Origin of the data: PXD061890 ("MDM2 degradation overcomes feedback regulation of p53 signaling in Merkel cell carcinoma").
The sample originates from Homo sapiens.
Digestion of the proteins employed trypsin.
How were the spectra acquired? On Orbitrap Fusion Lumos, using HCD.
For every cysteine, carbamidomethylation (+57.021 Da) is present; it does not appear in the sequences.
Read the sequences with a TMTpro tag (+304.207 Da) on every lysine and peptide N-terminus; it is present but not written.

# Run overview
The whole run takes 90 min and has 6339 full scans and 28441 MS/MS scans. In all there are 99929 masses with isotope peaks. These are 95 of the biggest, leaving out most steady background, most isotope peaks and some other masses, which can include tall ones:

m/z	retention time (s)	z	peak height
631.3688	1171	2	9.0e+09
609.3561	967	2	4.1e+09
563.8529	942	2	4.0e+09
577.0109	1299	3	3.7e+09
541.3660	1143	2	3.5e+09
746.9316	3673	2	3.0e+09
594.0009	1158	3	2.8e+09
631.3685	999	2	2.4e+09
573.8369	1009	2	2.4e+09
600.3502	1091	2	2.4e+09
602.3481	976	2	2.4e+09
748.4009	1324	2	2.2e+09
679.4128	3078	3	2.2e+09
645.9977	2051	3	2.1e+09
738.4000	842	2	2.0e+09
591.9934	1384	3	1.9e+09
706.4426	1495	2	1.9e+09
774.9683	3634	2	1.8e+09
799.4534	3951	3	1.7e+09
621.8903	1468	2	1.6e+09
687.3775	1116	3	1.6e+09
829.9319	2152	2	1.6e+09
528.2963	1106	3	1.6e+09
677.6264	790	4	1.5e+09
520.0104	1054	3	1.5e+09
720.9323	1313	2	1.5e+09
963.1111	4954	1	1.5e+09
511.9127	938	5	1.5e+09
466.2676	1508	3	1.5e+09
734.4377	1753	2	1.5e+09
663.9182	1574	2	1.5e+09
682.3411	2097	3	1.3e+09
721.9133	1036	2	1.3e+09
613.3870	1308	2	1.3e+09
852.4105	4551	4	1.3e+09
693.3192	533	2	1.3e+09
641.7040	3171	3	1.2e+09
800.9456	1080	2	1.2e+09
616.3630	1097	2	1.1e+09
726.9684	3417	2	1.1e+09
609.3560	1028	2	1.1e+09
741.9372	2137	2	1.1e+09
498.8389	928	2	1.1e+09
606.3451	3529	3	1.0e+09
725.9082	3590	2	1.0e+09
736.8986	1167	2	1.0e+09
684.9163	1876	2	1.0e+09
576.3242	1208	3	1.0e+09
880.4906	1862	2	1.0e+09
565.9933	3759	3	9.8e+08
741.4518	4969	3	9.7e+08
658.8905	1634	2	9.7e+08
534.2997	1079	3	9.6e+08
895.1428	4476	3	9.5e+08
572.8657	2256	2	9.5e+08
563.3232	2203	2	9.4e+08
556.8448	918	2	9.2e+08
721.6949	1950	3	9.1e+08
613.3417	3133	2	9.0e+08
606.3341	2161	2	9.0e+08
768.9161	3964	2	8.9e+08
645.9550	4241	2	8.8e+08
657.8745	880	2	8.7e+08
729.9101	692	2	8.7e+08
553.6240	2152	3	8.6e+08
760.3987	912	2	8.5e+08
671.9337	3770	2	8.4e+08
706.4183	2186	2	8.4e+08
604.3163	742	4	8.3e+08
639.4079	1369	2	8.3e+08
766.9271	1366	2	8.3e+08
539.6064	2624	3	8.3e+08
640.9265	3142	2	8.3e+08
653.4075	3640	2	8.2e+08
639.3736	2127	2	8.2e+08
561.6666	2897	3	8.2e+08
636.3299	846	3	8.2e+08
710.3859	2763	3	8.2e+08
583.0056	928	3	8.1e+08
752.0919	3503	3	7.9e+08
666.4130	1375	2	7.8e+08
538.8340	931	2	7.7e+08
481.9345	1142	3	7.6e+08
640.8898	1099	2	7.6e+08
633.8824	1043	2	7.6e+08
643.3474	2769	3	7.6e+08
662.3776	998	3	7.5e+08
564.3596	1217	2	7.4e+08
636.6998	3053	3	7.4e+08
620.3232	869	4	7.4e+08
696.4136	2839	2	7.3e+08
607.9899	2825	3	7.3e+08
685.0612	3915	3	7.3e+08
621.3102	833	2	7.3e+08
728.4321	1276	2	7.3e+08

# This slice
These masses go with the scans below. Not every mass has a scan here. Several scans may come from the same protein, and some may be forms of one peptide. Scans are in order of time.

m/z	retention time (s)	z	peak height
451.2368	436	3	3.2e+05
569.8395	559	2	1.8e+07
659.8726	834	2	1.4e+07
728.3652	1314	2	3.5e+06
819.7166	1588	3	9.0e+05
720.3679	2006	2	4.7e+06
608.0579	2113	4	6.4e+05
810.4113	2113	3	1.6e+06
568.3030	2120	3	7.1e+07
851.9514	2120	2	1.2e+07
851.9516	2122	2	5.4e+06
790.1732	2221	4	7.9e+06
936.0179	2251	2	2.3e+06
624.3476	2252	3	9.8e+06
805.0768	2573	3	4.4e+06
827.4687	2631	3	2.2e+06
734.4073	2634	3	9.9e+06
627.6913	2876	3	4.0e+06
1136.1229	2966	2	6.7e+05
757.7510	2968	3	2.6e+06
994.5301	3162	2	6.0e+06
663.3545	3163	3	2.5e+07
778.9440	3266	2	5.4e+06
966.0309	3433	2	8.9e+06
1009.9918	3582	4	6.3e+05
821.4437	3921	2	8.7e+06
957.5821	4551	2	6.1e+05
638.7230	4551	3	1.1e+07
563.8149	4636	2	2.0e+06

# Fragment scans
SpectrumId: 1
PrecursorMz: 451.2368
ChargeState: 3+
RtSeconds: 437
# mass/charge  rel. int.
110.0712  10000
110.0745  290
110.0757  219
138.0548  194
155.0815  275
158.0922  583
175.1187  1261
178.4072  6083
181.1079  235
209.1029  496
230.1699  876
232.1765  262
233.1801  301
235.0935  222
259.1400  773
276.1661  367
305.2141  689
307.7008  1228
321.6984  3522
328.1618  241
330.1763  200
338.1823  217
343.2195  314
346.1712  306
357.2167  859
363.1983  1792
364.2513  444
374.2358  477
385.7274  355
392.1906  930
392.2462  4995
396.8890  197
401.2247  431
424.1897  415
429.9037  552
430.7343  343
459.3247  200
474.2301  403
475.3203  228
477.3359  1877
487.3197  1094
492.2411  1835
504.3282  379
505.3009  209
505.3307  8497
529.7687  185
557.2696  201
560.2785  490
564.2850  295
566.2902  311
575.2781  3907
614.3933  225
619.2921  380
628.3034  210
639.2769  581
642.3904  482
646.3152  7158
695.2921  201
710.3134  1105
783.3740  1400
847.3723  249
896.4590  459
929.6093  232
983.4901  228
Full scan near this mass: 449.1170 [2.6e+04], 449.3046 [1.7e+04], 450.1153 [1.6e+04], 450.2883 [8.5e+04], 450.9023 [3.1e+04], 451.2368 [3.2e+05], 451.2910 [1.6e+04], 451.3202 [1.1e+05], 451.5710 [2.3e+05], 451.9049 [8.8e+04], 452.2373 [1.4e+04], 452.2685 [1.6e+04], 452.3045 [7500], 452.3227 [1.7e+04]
Ions assigned: 110.07 (H immonium); 158.09 (y1-NH3); 175.12 (y1); 181.11 (int. HA-CO); 209.10 (int. HA); 259.14 (y2-NH3); 276.17 (y2); 305.21 (cleaved tag); 321.70 (b3(2+)); 346.17 (y3-NH3); 357.22 (b4(2+)); 363.20 (y3); 364.25 (a1); 392.19 (y7-CH4SO(2+)); 392.25 (b1); 424.19 (y7(2+)); 429.90 (prec-CH4SO(3+)); 430.73 (b5(2+)); 474.23 (y4-H2O); 477.34 (a2); 487.32 (b2-H2O); 492.24 (y4); 505.33 (b2); 529.77 (b7-H2O(2+)); 575.28 (y5-CH4SO); 614.39 (a3); 639.28 (y5); 642.39 (b3); 646.32 (y6-CH4SO); 710.31 (y6); 783.37 (y7-CH4SO); 847.37 (y7); 896.46 (y8-CH4SO)
Shortlist:
#1 SLHAM[+15.9949]ESTR [confident, 99%]

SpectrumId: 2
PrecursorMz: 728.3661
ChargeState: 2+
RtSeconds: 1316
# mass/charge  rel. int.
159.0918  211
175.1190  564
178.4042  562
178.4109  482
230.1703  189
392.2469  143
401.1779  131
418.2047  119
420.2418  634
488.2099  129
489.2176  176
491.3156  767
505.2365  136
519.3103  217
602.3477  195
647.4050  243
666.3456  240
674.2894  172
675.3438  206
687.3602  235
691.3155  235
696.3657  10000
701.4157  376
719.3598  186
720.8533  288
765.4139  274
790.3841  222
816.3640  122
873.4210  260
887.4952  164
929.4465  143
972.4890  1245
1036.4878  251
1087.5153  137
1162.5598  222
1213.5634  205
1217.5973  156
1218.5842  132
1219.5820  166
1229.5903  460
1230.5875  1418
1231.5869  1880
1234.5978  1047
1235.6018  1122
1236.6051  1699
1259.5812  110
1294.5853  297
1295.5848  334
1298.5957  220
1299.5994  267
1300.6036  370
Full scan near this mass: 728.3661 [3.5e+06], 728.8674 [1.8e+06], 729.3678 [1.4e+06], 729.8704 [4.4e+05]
Ions assigned: 159.09 (W immonium); 175.12 (y1); 392.25 (a1); 401.18 (y3-NH3); 418.20 (y3); 420.24 (b1); 488.21 (y4-NH3); 491.32 (a2); 505.24 (y4); 519.31 (b2); 602.35 (b3-CH4SO); 666.35 (b3); 674.29 (y5-NH3); 691.32 (y5); 696.37 (prec-CH4SO(2+)); 701.42 (b4-CH4SO); 719.36 (prec-H2O(2+)); 765.41 (b4); 790.38 (y6); 873.42 (y7-CH4SO); 887.50 (b5-CH4SO); 972.49 (y8-CH4SO); 1036.49 (y8)
Shortlist:
#1 DVM[+15.9949]VWSNER [confident, 99%]

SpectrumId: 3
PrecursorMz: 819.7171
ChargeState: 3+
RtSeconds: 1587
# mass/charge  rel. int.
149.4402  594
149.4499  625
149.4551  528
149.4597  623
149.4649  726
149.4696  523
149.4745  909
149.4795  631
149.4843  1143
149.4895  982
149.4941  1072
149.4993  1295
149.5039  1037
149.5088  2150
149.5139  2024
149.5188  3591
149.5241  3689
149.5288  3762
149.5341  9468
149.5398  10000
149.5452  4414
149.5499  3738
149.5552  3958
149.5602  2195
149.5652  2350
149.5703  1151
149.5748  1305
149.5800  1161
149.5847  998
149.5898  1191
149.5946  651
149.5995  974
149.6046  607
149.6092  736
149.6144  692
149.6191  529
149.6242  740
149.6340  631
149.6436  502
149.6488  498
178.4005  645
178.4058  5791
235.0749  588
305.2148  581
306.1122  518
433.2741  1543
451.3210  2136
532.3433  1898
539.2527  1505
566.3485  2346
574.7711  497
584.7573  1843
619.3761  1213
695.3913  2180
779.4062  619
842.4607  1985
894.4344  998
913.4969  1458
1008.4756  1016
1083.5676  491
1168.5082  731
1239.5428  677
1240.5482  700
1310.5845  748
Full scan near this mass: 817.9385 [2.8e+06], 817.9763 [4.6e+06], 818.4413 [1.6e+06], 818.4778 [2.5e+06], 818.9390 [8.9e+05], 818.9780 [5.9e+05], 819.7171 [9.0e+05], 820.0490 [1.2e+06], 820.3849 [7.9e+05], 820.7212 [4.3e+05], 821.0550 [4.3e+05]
Ions assigned: 305.21 (cleaved tag); 433.27 (b1); 451.32 (y1); 532.34 (b2); 566.35 (y2); 619.38 (b3); 695.39 (y3); 779.41 (b4); 842.46 (y4); 894.43 (b5); 913.50 (y5); 1008.48 (b6); 1083.57 (y7-CH4SO); 1168.51 (b7); 1239.54 (b8); 1240.55 (b8 M+1); 1310.58 (b9)
Shortlist:
#1 QVSCDNCAASM[+15.9949]AFEDK [confident, 99%]

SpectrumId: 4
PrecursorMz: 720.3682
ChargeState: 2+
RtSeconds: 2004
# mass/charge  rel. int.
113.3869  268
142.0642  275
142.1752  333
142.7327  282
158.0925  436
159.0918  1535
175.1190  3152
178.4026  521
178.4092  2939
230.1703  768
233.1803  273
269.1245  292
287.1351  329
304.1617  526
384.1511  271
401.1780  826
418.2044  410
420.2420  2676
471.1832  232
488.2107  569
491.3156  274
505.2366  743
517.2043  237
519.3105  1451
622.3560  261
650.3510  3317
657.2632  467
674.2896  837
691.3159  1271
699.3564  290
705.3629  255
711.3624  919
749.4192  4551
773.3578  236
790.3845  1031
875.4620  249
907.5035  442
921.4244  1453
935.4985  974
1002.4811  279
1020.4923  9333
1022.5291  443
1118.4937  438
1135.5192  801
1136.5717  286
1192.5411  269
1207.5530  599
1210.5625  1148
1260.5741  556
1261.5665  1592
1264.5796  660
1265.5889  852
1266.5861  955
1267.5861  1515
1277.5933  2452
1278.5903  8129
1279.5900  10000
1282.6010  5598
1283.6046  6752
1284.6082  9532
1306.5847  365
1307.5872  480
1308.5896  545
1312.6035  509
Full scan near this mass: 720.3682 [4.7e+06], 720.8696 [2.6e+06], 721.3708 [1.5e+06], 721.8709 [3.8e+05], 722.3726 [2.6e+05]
Compared with scan 2, the neutral mass is about 16.00 Da lighter. Recurring here: scan 2's b1, b2, y1, y3, y4, y5 and y6. Moved by the same mass: that scan's b3 to 650.35, b4 to 749.42, y8 to 1020.49.
Ions assigned: 158.09 (y1-NH3); 159.09 (W immonium); 175.12 (y1); 287.14 (y2-NH3); 304.16 (y2); 401.18 (y3-NH3); 418.20 (y3); 420.24 (b1); 488.21 (y4-NH3); 491.32 (a2); 505.24 (y4); 517.20 (int. WSNE); 519.31 (b2); 622.36 (a3); 650.35 (b3); 674.29 (y5-NH3); 691.32 (y5); 711.36 (prec-H2O(2+)); 749.42 (b4); 773.36 (y6-NH3); 790.38 (y6); 907.50 (a5); 921.42 (y7); 935.50 (b5); 1002.48 (y8-H2O); 1020.49 (y8); 1022.53 (b6); 1136.57 (b7)
Shortlist:
#1 DVMVWSNER [confident, 99%]

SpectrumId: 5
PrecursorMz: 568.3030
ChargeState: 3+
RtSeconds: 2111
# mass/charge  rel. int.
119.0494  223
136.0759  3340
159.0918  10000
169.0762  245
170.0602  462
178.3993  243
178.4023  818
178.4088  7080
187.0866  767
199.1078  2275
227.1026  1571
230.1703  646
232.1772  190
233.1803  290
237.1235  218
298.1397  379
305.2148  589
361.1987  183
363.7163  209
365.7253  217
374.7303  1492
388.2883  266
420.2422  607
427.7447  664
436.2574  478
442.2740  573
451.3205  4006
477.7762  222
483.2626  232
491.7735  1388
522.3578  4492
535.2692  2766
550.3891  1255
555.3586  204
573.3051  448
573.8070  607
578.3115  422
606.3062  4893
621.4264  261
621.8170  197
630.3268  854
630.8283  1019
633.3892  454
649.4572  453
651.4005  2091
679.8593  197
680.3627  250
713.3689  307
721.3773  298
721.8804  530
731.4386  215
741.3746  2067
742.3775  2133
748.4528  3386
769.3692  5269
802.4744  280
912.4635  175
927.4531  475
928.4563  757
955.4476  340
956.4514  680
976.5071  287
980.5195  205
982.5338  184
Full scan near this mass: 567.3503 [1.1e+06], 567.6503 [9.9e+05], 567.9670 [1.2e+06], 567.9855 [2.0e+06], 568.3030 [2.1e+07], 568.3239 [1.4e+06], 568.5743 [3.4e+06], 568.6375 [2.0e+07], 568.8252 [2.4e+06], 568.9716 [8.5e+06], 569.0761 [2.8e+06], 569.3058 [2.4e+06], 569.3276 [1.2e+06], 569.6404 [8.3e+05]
Ions assigned: 136.08 (Y immonium); 159.09 (W immonium); 199.11 (int. PE-CO); 227.10 (int. PE); 298.14 (int. PEA); 305.21 (cleaved tag); 365.73 (y4-H2O(2+)); 374.73 (y4(2+)); 420.24 (b1); 451.32 (y1); 522.36 (y2); 535.27 (b2); 578.31 (a3); 606.31 (b3); 633.39 (y3-H2O); 651.40 (y3); 741.37 (a4); 748.45 (y4); 769.37 (b4); 927.45 (a5); 955.45 (b5)
Shortlist:
#1 DDAYWPEAK [confident, 99%]

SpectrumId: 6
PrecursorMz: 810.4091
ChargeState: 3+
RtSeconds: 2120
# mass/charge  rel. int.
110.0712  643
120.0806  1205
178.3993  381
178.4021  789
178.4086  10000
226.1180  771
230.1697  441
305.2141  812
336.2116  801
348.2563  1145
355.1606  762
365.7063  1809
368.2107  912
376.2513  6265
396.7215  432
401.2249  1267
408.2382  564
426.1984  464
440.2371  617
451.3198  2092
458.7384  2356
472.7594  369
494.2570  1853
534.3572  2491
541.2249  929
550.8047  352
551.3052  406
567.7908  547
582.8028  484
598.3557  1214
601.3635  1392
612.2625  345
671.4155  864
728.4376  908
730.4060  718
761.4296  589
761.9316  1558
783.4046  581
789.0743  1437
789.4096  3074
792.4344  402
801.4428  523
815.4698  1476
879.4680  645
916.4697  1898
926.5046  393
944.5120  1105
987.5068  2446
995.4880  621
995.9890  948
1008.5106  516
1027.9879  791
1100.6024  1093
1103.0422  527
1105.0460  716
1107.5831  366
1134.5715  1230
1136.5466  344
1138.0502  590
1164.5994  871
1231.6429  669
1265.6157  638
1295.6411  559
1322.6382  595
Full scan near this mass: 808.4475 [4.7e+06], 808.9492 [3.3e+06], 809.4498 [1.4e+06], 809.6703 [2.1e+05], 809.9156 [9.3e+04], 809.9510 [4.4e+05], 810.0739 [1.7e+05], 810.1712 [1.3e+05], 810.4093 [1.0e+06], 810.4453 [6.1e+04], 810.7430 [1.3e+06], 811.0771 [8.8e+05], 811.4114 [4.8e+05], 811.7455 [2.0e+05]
Ions assigned: 110.07 (H immonium); 120.08 (F immonium); 305.21 (cleaved tag); 336.21 (y3-CH4SO(2+)); 348.26 (a1); 355.16 (int. PQE); 368.21 (y3(2+)); 376.25 (b1); 396.72 (y4(2+)); 408.24 (y5-CH4SO(2+)); 426.20 (int. PQEA); 440.24 (y5(2+)); 451.32 (y1); 534.36 (y2-CH4SO); 541.22 (int. PQEAD); 550.80 (y8-CH4SO(2+)); 551.31 (y8-CH4SO(2+) M+1); 582.80 (y8(2+)); 598.36 (y2); 601.36 (b3); 612.26 (int. PQEADA); 671.42 (y3-CH4SO); 728.44 (y4-CH4SO); 730.41 (b4); 789.07 (prec-CH4SO(3+)); 789.41 (prec-CH4SO(3+) M+1); 792.43 (y4); 801.44 (b5); 815.47 (y5-CH4SO); 879.47 (y5); 916.47 (b6); 944.51 (y6-CH4SO); 987.51 (b7); 1008.51 (y6); 1100.60 (y8-CH4SO); 1107.58 (y7); 1134.57 (b8); 1164.60 (y8); 1231.64 (y9-CH4SO); 1265.62 (b9); 1295.64 (y9); 1322.64 (b10)
Shortlist:
#1 APQEADAFMGVESGHM[+15.9949]K [confident, 99%]

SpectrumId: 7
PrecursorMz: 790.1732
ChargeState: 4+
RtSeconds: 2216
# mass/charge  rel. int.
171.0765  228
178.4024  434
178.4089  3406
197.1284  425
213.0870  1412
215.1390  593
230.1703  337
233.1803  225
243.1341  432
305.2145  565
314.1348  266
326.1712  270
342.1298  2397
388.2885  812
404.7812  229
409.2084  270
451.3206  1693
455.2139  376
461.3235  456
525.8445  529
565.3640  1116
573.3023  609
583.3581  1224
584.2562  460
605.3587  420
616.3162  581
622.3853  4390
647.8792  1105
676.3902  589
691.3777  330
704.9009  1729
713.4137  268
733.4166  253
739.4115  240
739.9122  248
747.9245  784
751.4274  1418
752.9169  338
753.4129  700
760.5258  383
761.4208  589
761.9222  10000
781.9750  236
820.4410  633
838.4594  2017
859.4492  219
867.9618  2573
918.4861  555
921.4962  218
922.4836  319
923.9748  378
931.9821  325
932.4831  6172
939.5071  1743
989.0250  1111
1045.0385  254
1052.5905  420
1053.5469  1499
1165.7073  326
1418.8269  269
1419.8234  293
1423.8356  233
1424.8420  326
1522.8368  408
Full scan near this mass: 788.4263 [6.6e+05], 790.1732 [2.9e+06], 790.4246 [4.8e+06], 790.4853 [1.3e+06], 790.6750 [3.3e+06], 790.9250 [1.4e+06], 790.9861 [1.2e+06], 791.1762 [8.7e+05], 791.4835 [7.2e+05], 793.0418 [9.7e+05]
Ions assigned: 197.13 (int. IT-H2O); 213.09 (int. PD); 215.14 (int. IT); 243.13 (int. IE); 305.21 (cleaved tag); 342.13 (int. PDE); 404.78 (b2(2+)); 451.32 (y1); 455.21 (int. PDEI); 461.32 (b3(2+)); 525.84 (b4(2+)); 565.36 (y2); 583.36 (b5(2+)); 584.26 (int. PDEIE); 605.36 (y3-NH3); 622.39 (y3); 647.88 (b6(2+)); 676.39 (b7(2+)); 704.90 (b8(2+)); 733.42 (y4-H2O); 751.43 (y4); 752.92 (b9-H2O(2+)); 753.41 (b9-NH3(2+)); 761.92 (b9(2+)); 838.46 (y5); 859.45 (b11-NH3(2+)); 867.96 (b11(2+)); 921.50 (y6-H2O); 922.48 (y6-NH3); 923.97 (b12-NH3(2+)); 932.48 (b12(2+)); 939.51 (y6); 989.03 (b13(2+)); 1045.04 (b14-NH3(2+)); 1052.59 (y7); 1053.55 (b14(2+)); 1165.71 (b5); 1522.84 (b9)
Shortlist:
#1 KAIEDEGGNPDEIEITSEGNK [confident, 99%]

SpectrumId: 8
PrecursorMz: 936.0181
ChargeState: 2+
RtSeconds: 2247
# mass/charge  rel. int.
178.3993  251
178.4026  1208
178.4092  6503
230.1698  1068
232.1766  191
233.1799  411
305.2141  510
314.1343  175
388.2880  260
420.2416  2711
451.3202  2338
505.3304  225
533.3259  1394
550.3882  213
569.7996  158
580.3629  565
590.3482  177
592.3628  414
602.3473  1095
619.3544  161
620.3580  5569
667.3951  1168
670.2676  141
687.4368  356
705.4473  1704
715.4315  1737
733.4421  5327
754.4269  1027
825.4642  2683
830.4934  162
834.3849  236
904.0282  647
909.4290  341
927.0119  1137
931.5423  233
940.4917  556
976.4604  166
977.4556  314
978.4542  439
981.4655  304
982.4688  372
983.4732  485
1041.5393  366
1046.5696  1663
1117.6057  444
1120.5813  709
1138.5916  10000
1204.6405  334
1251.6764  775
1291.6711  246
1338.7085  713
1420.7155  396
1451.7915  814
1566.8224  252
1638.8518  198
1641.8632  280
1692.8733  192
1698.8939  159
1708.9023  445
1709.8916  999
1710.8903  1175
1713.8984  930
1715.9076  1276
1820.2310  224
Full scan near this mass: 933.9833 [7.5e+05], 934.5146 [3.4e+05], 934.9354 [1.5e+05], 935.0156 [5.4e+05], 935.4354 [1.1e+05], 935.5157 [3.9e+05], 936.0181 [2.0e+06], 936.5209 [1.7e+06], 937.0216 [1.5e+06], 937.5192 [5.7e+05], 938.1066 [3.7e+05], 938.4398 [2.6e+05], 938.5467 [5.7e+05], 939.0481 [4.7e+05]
Ions assigned: 305.21 (cleaved tag); 314.13 (int. PTD); 420.24 (b1); 451.32 (y1); 505.33 (a2); 533.33 (b2); 569.80 (y8(2+)); 580.36 (y2); 592.36 (a3); 602.35 (b3-H2O); 620.36 (b3); 667.40 (y3); 705.45 (a4); 715.43 (b4-H2O); 733.44 (b4); 754.43 (y4); 825.46 (y5); 830.49 (b5); 927.01 (prec-H2O(2+)); 931.54 (b6); 940.49 (y6); 1041.54 (y7); 1046.57 (b7); 1117.61 (b8); 1120.58 (y8-H2O); 1138.59 (y8); 1204.64 (b9); 1251.68 (y9); 1291.67 (b10); 1338.71 (y10); 1420.72 (b11); 1451.79 (y11)
Shortlist:
#1 DLSIPTDASSEK [confident, 99%]

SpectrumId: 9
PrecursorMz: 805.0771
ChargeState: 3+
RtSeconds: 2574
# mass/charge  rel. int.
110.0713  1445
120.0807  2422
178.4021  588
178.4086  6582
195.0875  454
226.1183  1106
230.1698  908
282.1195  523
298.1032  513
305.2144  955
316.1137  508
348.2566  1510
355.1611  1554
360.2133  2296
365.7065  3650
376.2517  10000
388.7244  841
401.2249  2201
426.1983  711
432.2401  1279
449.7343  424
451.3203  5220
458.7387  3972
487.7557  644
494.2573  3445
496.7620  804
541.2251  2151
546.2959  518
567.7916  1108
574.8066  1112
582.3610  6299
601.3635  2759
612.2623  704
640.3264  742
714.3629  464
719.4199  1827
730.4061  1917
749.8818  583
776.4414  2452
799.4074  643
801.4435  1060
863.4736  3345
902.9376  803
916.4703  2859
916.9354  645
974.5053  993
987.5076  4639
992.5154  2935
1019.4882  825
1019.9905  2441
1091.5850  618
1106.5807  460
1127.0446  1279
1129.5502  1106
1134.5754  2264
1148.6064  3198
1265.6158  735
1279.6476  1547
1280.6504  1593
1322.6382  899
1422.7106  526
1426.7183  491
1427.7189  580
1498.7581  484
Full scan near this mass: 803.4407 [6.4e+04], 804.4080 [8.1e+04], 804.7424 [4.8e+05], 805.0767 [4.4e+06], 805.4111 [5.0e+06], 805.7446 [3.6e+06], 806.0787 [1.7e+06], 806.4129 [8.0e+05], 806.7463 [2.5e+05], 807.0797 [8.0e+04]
Compared with scan 6, the neutral mass is about 16.00 Da lighter. The peaks in common include scan 6's b4, b5, b6, b7, b8, b9, b10 and y1. Moved by the same mass, divided by the ion's charge: scan 6's y2 to 582.36, y3(2+) to 360.21, y4 to 776.44, y4(2+) to 388.72, y5 to 863.47.
Ions assigned: 110.07 (H immonium); 120.08 (F immonium); 195.09 (int. GH); 226.12 (int. PQ); 282.12 (int. SGH); 298.10 (int. EAD-H2O); 305.21 (cleaved tag); 316.11 (int. EAD); 348.26 (a1); 355.16 (int. PQE); 360.21 (y3(2+)); 376.25 (b1); 388.72 (y4(2+)); 426.20 (int. PQEA); 432.24 (y5(2+)); 451.32 (y1); 487.76 (y6-H2O(2+)); 496.76 (y6(2+)); 541.23 (int. PQEAD); 546.30 (y7(2+)); 574.81 (y8(2+)); 582.36 (y2); 601.36 (b3); 612.26 (int. PQEADA); 640.33 (y9(2+)); 719.42 (y3); 730.41 (b4); 776.44 (y4); 799.41 (prec-NH3(3+)); 801.44 (b5); 863.47 (y5); 916.47 (b6); 974.51 (y6-H2O); 987.51 (b7); 992.52 (y6); 1019.49 (y16(2+)); 1091.59 (y7); 1106.58 (a8); 1134.58 (b8); 1148.61 (y8); 1265.62 (b9); 1279.65 (y9); 1280.65 (y9 M+1); 1322.64 (b10); 1426.72 (y10); 1427.72 (y10 M+1)
Shortlist:
#1 APQEADAFMGVESGHMK [confident, 99%]

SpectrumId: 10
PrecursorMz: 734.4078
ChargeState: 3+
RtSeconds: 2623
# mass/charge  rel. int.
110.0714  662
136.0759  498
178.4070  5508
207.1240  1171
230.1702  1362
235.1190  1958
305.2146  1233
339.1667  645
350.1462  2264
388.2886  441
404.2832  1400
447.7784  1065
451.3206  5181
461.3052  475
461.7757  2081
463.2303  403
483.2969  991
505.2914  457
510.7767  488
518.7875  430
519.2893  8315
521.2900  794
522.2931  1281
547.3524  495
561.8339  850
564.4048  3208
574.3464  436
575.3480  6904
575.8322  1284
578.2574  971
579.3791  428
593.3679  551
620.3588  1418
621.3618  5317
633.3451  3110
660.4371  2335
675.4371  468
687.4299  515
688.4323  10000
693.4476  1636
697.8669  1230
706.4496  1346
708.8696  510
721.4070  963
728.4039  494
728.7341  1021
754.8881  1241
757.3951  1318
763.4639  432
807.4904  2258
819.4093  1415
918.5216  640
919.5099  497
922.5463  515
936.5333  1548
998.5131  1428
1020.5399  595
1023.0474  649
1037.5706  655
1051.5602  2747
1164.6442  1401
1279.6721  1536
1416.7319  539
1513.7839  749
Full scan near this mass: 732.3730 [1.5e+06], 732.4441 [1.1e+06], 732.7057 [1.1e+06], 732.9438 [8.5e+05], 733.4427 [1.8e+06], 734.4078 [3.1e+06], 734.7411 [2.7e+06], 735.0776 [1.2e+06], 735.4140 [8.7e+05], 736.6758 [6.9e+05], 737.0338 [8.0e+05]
Ions assigned: 110.07 (H immonium); 207.12 (int. PH-CO); 235.12 (int. PH); 305.21 (cleaved tag); 350.15 (int. PHD); 404.28 (b1); 451.32 (y1); 461.31 (b2); 461.78 (b6(2+)); 463.23 (int. LPHD); 510.78 (b7-NH3(2+)); 519.29 (b7(2+)); 547.35 (a3); 564.40 (y2); 575.35 (b3); 575.83 (b8(2+)); 578.26 (int. PHDID); 633.35 (b9(2+)); 660.44 (a4); 675.44 (y3-H2O); 688.43 (b4); 693.45 (y3); 697.87 (b10(2+)); 708.87 (y9(2+)); 728.40 (prec-H2O(3+)); 728.73 (prec-NH3(3+)); 754.89 (b11(2+)); 757.40 (y10(2+)); 807.49 (y4); 819.41 (b12(2+)); 918.52 (y5-H2O); 919.51 (y5-NH3); 922.55 (b6); 936.53 (y5); 1020.54 (b7-NH3); 1037.57 (b7); 1051.56 (y6); 1164.64 (y7); 1279.67 (y8); 1416.73 (y9); 1513.78 (y10)
Shortlist:
#1 VGNLPHDIDENELK [confident, 99%]

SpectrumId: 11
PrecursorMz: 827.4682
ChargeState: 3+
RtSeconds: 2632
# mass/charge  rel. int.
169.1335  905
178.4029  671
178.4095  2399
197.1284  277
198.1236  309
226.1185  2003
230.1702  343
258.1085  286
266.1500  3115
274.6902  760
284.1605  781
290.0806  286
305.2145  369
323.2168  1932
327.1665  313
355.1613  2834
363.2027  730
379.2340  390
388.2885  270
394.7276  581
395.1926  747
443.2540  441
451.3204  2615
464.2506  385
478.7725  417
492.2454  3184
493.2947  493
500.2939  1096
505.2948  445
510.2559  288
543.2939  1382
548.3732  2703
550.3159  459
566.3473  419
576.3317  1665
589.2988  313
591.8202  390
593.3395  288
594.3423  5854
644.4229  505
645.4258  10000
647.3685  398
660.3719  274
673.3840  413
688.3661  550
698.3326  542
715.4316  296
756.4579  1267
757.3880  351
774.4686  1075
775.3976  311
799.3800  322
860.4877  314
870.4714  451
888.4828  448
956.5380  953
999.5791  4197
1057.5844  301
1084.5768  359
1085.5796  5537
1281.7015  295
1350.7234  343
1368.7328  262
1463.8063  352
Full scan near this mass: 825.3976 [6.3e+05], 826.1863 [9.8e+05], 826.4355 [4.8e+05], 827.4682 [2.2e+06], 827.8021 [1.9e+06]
Ions assigned: 169.13 (int. PV-CO); 197.13 (int. PV); 198.12 (int. PQ-CO); 226.12 (int. PQ); 258.11 (int. QE); 266.15 (int. PPA); 274.69 (y2(2+)); 284.16 (int. PVS); 305.21 (cleaved tag); 323.22 (y3(2+)); 355.16 (int. PQE); 363.20 (int. PPPA); 395.19 (int. PPAE); 443.25 (y5-NH3(2+)); 451.32 (y1); 492.25 (int. PPPAE); 493.29 (b2); 500.29 (y6(2+)); 548.37 (y2); 566.35 (a3); 576.33 (b3-H2O); 589.30 (int. PPPAEP); 594.34 (b3); 645.43 (y3); 673.38 (b4-H2O); 756.46 (y4-H2O); 774.47 (y4); 956.54 (b7); 999.58 (y6); 1057.58 (a8); 1085.58 (b8); 1281.70 (b10); 1350.72 (b11-H2O); 1368.73 (b11); 1463.81 (b12-H2O)
Shortlist:
#1 STTPPPAEPVSLPQEPPK [confident, 99%]

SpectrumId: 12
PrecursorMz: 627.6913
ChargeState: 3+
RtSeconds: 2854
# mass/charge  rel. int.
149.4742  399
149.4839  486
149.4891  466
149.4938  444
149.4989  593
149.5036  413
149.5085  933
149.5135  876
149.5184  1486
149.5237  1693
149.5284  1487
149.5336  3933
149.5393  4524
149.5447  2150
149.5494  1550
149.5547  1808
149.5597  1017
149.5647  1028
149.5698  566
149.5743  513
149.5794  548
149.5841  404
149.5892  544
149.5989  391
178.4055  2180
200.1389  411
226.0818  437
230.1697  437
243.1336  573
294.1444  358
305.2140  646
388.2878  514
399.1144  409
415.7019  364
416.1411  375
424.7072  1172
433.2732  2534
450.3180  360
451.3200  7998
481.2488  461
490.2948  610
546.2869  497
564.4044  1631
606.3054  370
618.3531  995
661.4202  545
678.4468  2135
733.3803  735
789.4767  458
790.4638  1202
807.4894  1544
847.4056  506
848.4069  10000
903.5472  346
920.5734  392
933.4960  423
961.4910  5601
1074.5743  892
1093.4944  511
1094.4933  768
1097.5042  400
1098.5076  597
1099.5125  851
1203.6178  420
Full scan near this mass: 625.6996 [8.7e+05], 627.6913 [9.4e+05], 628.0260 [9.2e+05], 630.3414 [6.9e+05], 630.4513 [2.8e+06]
Ions assigned: 243.13 (int. LE); 305.21 (cleaved tag); 416.14 (int. GQDD); 433.27 (b1); 451.32 (y1); 490.29 (b2); 564.40 (y2); 618.35 (b3); 661.42 (y3-NH3); 678.45 (y3); 733.38 (b4); 789.48 (y4-H2O); 790.46 (y4-NH3); 807.49 (y4); 848.41 (b5); 903.55 (y5-NH3); 920.57 (y5); 933.50 (a6); 961.49 (b6); 1074.57 (b7); 1203.62 (b8)
Shortlist:
#1 QGQDDLLENIK [confident, 99%]

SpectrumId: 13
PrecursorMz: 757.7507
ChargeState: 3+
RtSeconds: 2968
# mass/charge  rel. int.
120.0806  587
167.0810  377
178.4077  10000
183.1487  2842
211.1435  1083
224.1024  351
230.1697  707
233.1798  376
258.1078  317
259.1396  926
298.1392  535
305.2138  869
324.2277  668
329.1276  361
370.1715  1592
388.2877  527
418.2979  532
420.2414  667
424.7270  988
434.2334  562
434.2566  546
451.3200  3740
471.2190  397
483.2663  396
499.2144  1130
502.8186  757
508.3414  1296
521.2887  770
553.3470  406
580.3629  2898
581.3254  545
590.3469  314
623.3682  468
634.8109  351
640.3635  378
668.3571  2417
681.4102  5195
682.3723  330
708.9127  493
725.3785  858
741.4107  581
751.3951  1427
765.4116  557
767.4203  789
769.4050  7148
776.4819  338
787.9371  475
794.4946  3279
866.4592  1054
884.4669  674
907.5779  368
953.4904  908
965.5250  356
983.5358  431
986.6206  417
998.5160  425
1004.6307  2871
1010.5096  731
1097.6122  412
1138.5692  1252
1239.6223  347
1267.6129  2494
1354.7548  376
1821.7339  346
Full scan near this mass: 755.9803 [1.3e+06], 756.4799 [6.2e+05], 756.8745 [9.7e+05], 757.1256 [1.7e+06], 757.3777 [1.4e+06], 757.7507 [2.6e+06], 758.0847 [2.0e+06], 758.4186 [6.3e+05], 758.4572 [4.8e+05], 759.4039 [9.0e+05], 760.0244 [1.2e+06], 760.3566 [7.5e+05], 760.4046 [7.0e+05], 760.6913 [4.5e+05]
Ions assigned: 120.08 (F immonium); 183.15 (int. PI-CO); 211.14 (int. PI); 258.11 (int. QE); 305.21 (cleaved tag); 324.23 (int. PIL); 370.17 (int. PSGQ); 420.24 (b1); 451.32 (y1); 499.21 (int. PSGQE); 502.82 (y6(2+)); 521.29 (b2); 580.36 (y2); 640.36 (a3); 668.36 (b3); 681.41 (y3); 741.41 (a4); 751.40 (b4-H2O); 769.41 (b4); 776.48 (y4-H2O); 794.49 (y4); 866.46 (b5); 907.58 (y5); 953.49 (b6); 986.62 (y6-H2O); 1004.63 (y6); 1010.51 (b7); 1138.57 (b8); 1239.62 (a9); 1267.61 (b9)
Shortlist:
#1 DTFTPSGQEPILTEK [confident, 99%]

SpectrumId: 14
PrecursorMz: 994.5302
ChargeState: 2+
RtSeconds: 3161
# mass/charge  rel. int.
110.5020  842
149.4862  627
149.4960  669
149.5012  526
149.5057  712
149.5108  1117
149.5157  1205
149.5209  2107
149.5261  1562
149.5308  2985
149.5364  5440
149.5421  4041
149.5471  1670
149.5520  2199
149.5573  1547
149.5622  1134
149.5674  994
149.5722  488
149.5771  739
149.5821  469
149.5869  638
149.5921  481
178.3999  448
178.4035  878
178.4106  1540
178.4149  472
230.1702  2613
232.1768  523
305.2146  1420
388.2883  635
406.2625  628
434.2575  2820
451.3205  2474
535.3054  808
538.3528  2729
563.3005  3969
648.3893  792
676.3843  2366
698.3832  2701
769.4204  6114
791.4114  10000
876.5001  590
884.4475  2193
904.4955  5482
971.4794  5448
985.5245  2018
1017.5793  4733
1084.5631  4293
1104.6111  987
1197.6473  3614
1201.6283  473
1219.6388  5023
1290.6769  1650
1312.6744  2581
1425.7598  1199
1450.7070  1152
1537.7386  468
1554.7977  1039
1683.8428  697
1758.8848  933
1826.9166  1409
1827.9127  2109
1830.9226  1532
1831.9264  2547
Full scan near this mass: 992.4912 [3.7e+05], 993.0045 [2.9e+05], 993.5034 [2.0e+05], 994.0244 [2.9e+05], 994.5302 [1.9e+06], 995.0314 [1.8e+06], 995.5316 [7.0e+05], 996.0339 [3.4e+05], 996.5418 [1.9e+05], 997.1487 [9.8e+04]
Ions assigned: 305.21 (cleaved tag); 406.26 (a1); 434.26 (b1); 451.32 (y1); 535.31 (a2); 538.35 (y2); 563.30 (b2); 648.39 (a3); 676.38 (b3); 698.38 (y3); 769.42 (y4); 791.41 (b4); 876.50 (a5); 884.45 (y5); 904.50 (b5); 971.48 (y6); 985.52 (prec-H2O(2+)); 1017.58 (b6); 1084.56 (y7); 1104.61 (b7); 1197.65 (y8); 1201.63 (b8-H2O); 1219.64 (b8); 1290.68 (b9); 1312.67 (y9); 1425.76 (y10); 1450.71 (b10); 1537.74 (b11); 1554.80 (y11)
Shortlist:
#1 EEIDILSDACSK [confident, 99%]

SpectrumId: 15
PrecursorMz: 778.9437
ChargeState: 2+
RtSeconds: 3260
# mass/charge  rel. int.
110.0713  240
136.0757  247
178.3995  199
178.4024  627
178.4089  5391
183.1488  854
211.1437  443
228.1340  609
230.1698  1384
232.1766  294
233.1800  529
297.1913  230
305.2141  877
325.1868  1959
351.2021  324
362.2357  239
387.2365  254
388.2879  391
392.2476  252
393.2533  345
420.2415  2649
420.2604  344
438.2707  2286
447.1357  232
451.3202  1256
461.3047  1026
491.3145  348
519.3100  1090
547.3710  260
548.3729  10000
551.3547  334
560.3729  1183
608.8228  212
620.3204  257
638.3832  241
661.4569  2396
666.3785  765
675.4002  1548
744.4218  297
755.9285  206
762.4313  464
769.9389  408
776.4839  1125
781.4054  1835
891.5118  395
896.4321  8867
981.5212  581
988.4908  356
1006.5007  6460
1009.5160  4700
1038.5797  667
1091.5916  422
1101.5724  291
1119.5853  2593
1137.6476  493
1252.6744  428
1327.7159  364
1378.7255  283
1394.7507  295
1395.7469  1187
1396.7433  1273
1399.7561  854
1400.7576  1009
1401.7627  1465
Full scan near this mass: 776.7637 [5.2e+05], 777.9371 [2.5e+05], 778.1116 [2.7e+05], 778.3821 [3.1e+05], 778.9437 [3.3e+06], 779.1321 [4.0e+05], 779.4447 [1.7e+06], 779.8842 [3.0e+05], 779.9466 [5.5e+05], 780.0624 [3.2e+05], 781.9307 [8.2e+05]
Ions assigned: 183.15 (int. IP-CO); 211.14 (int. IP); 305.21 (cleaved tag); 392.25 (a1); 420.24 (b1); 451.32 (y1); 491.31 (a2); 519.31 (b2); 548.37 (y2); 638.38 (a3); 661.46 (y3); 666.38 (b3); 769.94 (prec-H2O(2+)); 776.48 (y4); 781.41 (b4); 891.51 (y5); 896.43 (b5); 981.52 (a6); 1009.52 (b6); 1038.58 (y6); 1137.65 (y7)
Shortlist:
#1 DVFDDIPK [confident, 99%]

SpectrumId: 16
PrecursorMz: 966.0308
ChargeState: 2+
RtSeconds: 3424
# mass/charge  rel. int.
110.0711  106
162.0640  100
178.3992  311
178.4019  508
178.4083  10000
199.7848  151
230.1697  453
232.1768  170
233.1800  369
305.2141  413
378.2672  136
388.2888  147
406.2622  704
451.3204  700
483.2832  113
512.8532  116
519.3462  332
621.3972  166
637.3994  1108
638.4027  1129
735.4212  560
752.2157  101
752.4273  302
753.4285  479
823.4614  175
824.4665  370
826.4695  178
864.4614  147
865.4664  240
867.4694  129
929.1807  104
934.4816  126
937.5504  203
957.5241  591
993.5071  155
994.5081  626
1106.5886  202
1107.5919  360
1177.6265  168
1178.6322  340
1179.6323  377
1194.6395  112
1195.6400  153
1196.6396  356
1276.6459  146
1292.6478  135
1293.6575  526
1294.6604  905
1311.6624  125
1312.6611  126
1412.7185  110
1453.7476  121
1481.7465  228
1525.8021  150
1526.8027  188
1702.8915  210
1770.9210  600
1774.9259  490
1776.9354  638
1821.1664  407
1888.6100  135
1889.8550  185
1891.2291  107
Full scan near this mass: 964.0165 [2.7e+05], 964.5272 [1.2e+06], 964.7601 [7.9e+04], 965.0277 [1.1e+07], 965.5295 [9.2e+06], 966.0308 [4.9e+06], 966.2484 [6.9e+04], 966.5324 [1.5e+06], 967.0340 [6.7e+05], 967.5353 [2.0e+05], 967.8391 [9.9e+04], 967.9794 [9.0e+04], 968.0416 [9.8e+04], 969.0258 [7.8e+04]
Ions assigned: nothing assigned
Shortlist: none found

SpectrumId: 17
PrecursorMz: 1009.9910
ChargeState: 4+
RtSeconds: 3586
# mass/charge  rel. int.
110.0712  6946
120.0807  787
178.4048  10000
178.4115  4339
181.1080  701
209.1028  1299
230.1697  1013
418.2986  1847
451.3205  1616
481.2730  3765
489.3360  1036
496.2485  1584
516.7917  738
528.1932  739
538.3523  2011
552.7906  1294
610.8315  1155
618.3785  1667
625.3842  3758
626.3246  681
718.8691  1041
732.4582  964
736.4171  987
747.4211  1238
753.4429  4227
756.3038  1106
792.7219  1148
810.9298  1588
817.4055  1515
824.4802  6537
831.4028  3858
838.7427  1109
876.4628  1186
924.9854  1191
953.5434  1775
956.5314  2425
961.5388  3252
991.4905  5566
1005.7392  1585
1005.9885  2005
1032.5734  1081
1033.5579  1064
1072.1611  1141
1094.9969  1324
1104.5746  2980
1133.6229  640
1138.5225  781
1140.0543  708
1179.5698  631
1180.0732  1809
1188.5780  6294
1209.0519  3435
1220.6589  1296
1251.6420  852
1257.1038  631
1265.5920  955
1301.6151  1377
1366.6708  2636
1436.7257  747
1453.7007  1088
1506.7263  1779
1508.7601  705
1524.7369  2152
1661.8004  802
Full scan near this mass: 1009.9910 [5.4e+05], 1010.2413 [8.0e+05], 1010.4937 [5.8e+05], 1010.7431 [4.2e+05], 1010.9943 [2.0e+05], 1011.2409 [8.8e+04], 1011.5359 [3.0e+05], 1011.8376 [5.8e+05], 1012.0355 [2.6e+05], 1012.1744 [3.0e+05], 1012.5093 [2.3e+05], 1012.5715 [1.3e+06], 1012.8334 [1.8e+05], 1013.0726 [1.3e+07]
Ions assigned: 110.07 (H immonium); 120.08 (F immonium); 181.11 (int. AH-CO); 209.10 (int. AH); 418.30 (b1); 451.32 (y1); 481.27 (y6(2+)); 489.34 (b2); 516.79 (y7(2+)); 528.19 (int. PEEGD); 538.35 (y2); 610.83 (y9(2+)); 618.38 (b3); 625.38 (y3); 718.87 (y11(2+)); 736.42 (y4-NH3); 747.42 (b4); 753.44 (y4); 792.72 (y20(3+)); 810.93 (y13(2+)); 824.48 (y5); 831.40 (b12(2+)); 876.46 (b5); 924.99 (y15(2+)); 961.54 (y6); 991.49 (b6); 1005.74 (prec-NH3(4+)); 1005.99 (prec-NH3(4+) M+1); 1032.57 (y7); 1095.00 (b17(2+)); 1104.57 (b7); 1133.62 (y8); 1140.05 (y19(2+)); 1179.57 (y20-H2O(2+)); 1180.07 (y20-NH3(2+)); 1188.58 (y20(2+)); 1209.05 (b19(2+)); 1220.66 (y9); 1251.64 (b8); 1257.10 (y21(2+)); 1265.59 (b20(2+)); 1366.67 (b9); 1436.73 (y11); 1453.70 (b10); 1506.73 (b11-H2O); 1524.74 (b11); 1661.80 (b12)
Shortlist:
#1 LAEEEDLFDSAHPEEGDLDLASESTAHAQSSK [confident, 99%]

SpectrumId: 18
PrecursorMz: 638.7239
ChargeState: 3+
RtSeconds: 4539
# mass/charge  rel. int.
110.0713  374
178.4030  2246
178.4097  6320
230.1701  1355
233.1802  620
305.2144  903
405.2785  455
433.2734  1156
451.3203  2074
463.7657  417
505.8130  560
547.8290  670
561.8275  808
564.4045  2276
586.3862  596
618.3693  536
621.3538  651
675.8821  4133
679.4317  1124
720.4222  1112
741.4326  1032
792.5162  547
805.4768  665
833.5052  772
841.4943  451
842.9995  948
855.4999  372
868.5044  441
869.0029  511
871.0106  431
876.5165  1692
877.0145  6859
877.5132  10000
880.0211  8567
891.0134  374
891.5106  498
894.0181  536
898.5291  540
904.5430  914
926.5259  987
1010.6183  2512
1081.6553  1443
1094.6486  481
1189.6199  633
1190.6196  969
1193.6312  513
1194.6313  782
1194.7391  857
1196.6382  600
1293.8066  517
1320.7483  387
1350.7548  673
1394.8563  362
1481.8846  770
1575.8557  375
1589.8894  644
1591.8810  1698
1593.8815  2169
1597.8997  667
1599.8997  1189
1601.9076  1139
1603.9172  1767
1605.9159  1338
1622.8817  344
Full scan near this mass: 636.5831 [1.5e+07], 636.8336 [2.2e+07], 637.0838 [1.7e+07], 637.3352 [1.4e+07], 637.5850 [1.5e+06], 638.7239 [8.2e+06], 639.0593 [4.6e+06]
Ions assigned: 305.21 (cleaved tag); 405.28 (a1); 433.27 (b1); 451.32 (y1); 564.40 (y2); 618.37 (b6(2+)); 675.88 (b7(2+)); 679.43 (y3); 1350.75 (b7); 1394.86 (y7); 1481.88 (y8)
Shortlist:
#1 QSKPGEDLK [fairly confident, 90%]

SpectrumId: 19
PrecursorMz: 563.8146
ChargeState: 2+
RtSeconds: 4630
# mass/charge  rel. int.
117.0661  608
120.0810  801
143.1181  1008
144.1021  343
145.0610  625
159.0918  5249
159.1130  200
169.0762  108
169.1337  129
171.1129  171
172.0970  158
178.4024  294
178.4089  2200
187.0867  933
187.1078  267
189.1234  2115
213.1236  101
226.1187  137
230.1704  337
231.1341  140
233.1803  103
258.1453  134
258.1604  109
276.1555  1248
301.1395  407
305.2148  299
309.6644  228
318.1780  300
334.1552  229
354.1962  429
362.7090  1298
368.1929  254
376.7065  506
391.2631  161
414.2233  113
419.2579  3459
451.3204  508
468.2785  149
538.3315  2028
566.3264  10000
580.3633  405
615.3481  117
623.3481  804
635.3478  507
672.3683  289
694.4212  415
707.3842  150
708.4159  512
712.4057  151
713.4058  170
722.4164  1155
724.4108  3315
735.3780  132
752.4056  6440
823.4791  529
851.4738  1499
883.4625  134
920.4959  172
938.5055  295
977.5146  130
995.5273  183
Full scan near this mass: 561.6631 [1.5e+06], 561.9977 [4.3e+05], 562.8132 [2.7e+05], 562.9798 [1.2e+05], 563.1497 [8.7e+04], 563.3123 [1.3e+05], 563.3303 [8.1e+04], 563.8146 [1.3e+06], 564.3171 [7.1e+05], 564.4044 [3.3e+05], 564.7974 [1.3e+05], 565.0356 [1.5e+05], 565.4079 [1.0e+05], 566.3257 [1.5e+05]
Ions assigned: 117.07 (int. SG-CO); 120.08 (F immonium); 145.06 (int. SG); 159.09 (W immonium); 159.11 (int. VS-CO); 171.11 (y2-H2O); 187.11 (int. VS); 189.12 (y2); 258.15 (y3-H2O); 276.16 (y3); 305.21 (cleaved tag); 334.16 (int. FW); 391.26 (a1); 419.26 (b1); 538.33 (a2); 566.33 (b2); 724.41 (a3); 735.38 (b3-NH3); 752.41 (b3); 823.48 (a4); 851.47 (b4); 920.50 (b5-H2O); 938.51 (b5); 977.51 (b6-H2O); 995.53 (b6)
Shortlist:
#1 NFWVSGL [confident, 99%]

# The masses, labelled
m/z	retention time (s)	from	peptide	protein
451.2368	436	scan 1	SLHAM[+15.9949]ESTR	SMC3
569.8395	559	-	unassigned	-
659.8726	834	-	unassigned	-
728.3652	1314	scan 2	DVM[+15.9949]VWSNER	PPFIA3
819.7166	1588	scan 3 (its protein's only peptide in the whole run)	QVSCDNCAASM[+15.9949]AFEDK	TRAF6 (rests on one peptide)
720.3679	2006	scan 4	DVMVWSNER	PPFIA3
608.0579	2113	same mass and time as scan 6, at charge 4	APQEADAFMGVESGHM[+15.9949]K	MAP2
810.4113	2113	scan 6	APQEADAFMGVESGHM[+15.9949]K	MAP2
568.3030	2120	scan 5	DDAYWPEAK	SAFB
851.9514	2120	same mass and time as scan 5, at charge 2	DDAYWPEAK	SAFB
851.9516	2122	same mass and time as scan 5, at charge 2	DDAYWPEAK	SAFB
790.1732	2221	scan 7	KAIEDEGGNPDEIEITSEGNK	SAFB
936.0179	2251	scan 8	DLSIPTDASSEK	MAP2
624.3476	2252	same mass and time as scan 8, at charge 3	DLSIPTDASSEK	MAP2
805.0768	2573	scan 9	APQEADAFMGVESGHMK	MAP2
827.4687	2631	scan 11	STTPPPAEPVSLPQEPPK	G3BP2
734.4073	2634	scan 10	VGNLPHDIDENELK	G3BP2
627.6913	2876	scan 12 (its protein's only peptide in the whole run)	QGQDDLLENIK	HSF2 (rests on one peptide)
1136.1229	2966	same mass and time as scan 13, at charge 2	DTFTPSGQEPILTEK	MAP2
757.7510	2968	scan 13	DTFTPSGQEPILTEK	MAP2
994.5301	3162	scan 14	EEIDILSDACSK	LETM1
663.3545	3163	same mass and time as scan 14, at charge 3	EEIDILSDACSK	LETM1
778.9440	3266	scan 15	DVFDDIPK	MAP2
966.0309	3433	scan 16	unassigned	-
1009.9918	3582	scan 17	LAEEEDLFDSAHPEEGDLDLASESTAHAQSSK	SAFB (or a close relative)
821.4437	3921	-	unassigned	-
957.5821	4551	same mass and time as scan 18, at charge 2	QSKPGEDLK	MAP2
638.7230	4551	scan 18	QSKPGEDLK	MAP2
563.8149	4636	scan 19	NFWVSGL	SAFB

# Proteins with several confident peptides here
- Scans 5, 7, 17 and 19: 4 peptides of Scaffold attachment factor B1 (SAFB, Q15424). These scans cover residues 63-83, 254-285, 407-413 and 720-728 of its 915 residues. 1 of the peptides could also come from a close relative.
- Scans 6, 8, 9, 13, 15 and 18: 5 peptides of Microtubule-associated protein 2 (MAP2, P11137). These scans cover residues 185-193, 296-303, 424-438, 1003-1014 and 1084-1100 of its 1827 residues.
- Scans 10 and 11: 2 peptides of Ras GTPase-activating protein-binding protein 2 (G3BP2, Q9UN86). These scans cover residues 225-242 and 335-348 of its 482 residues.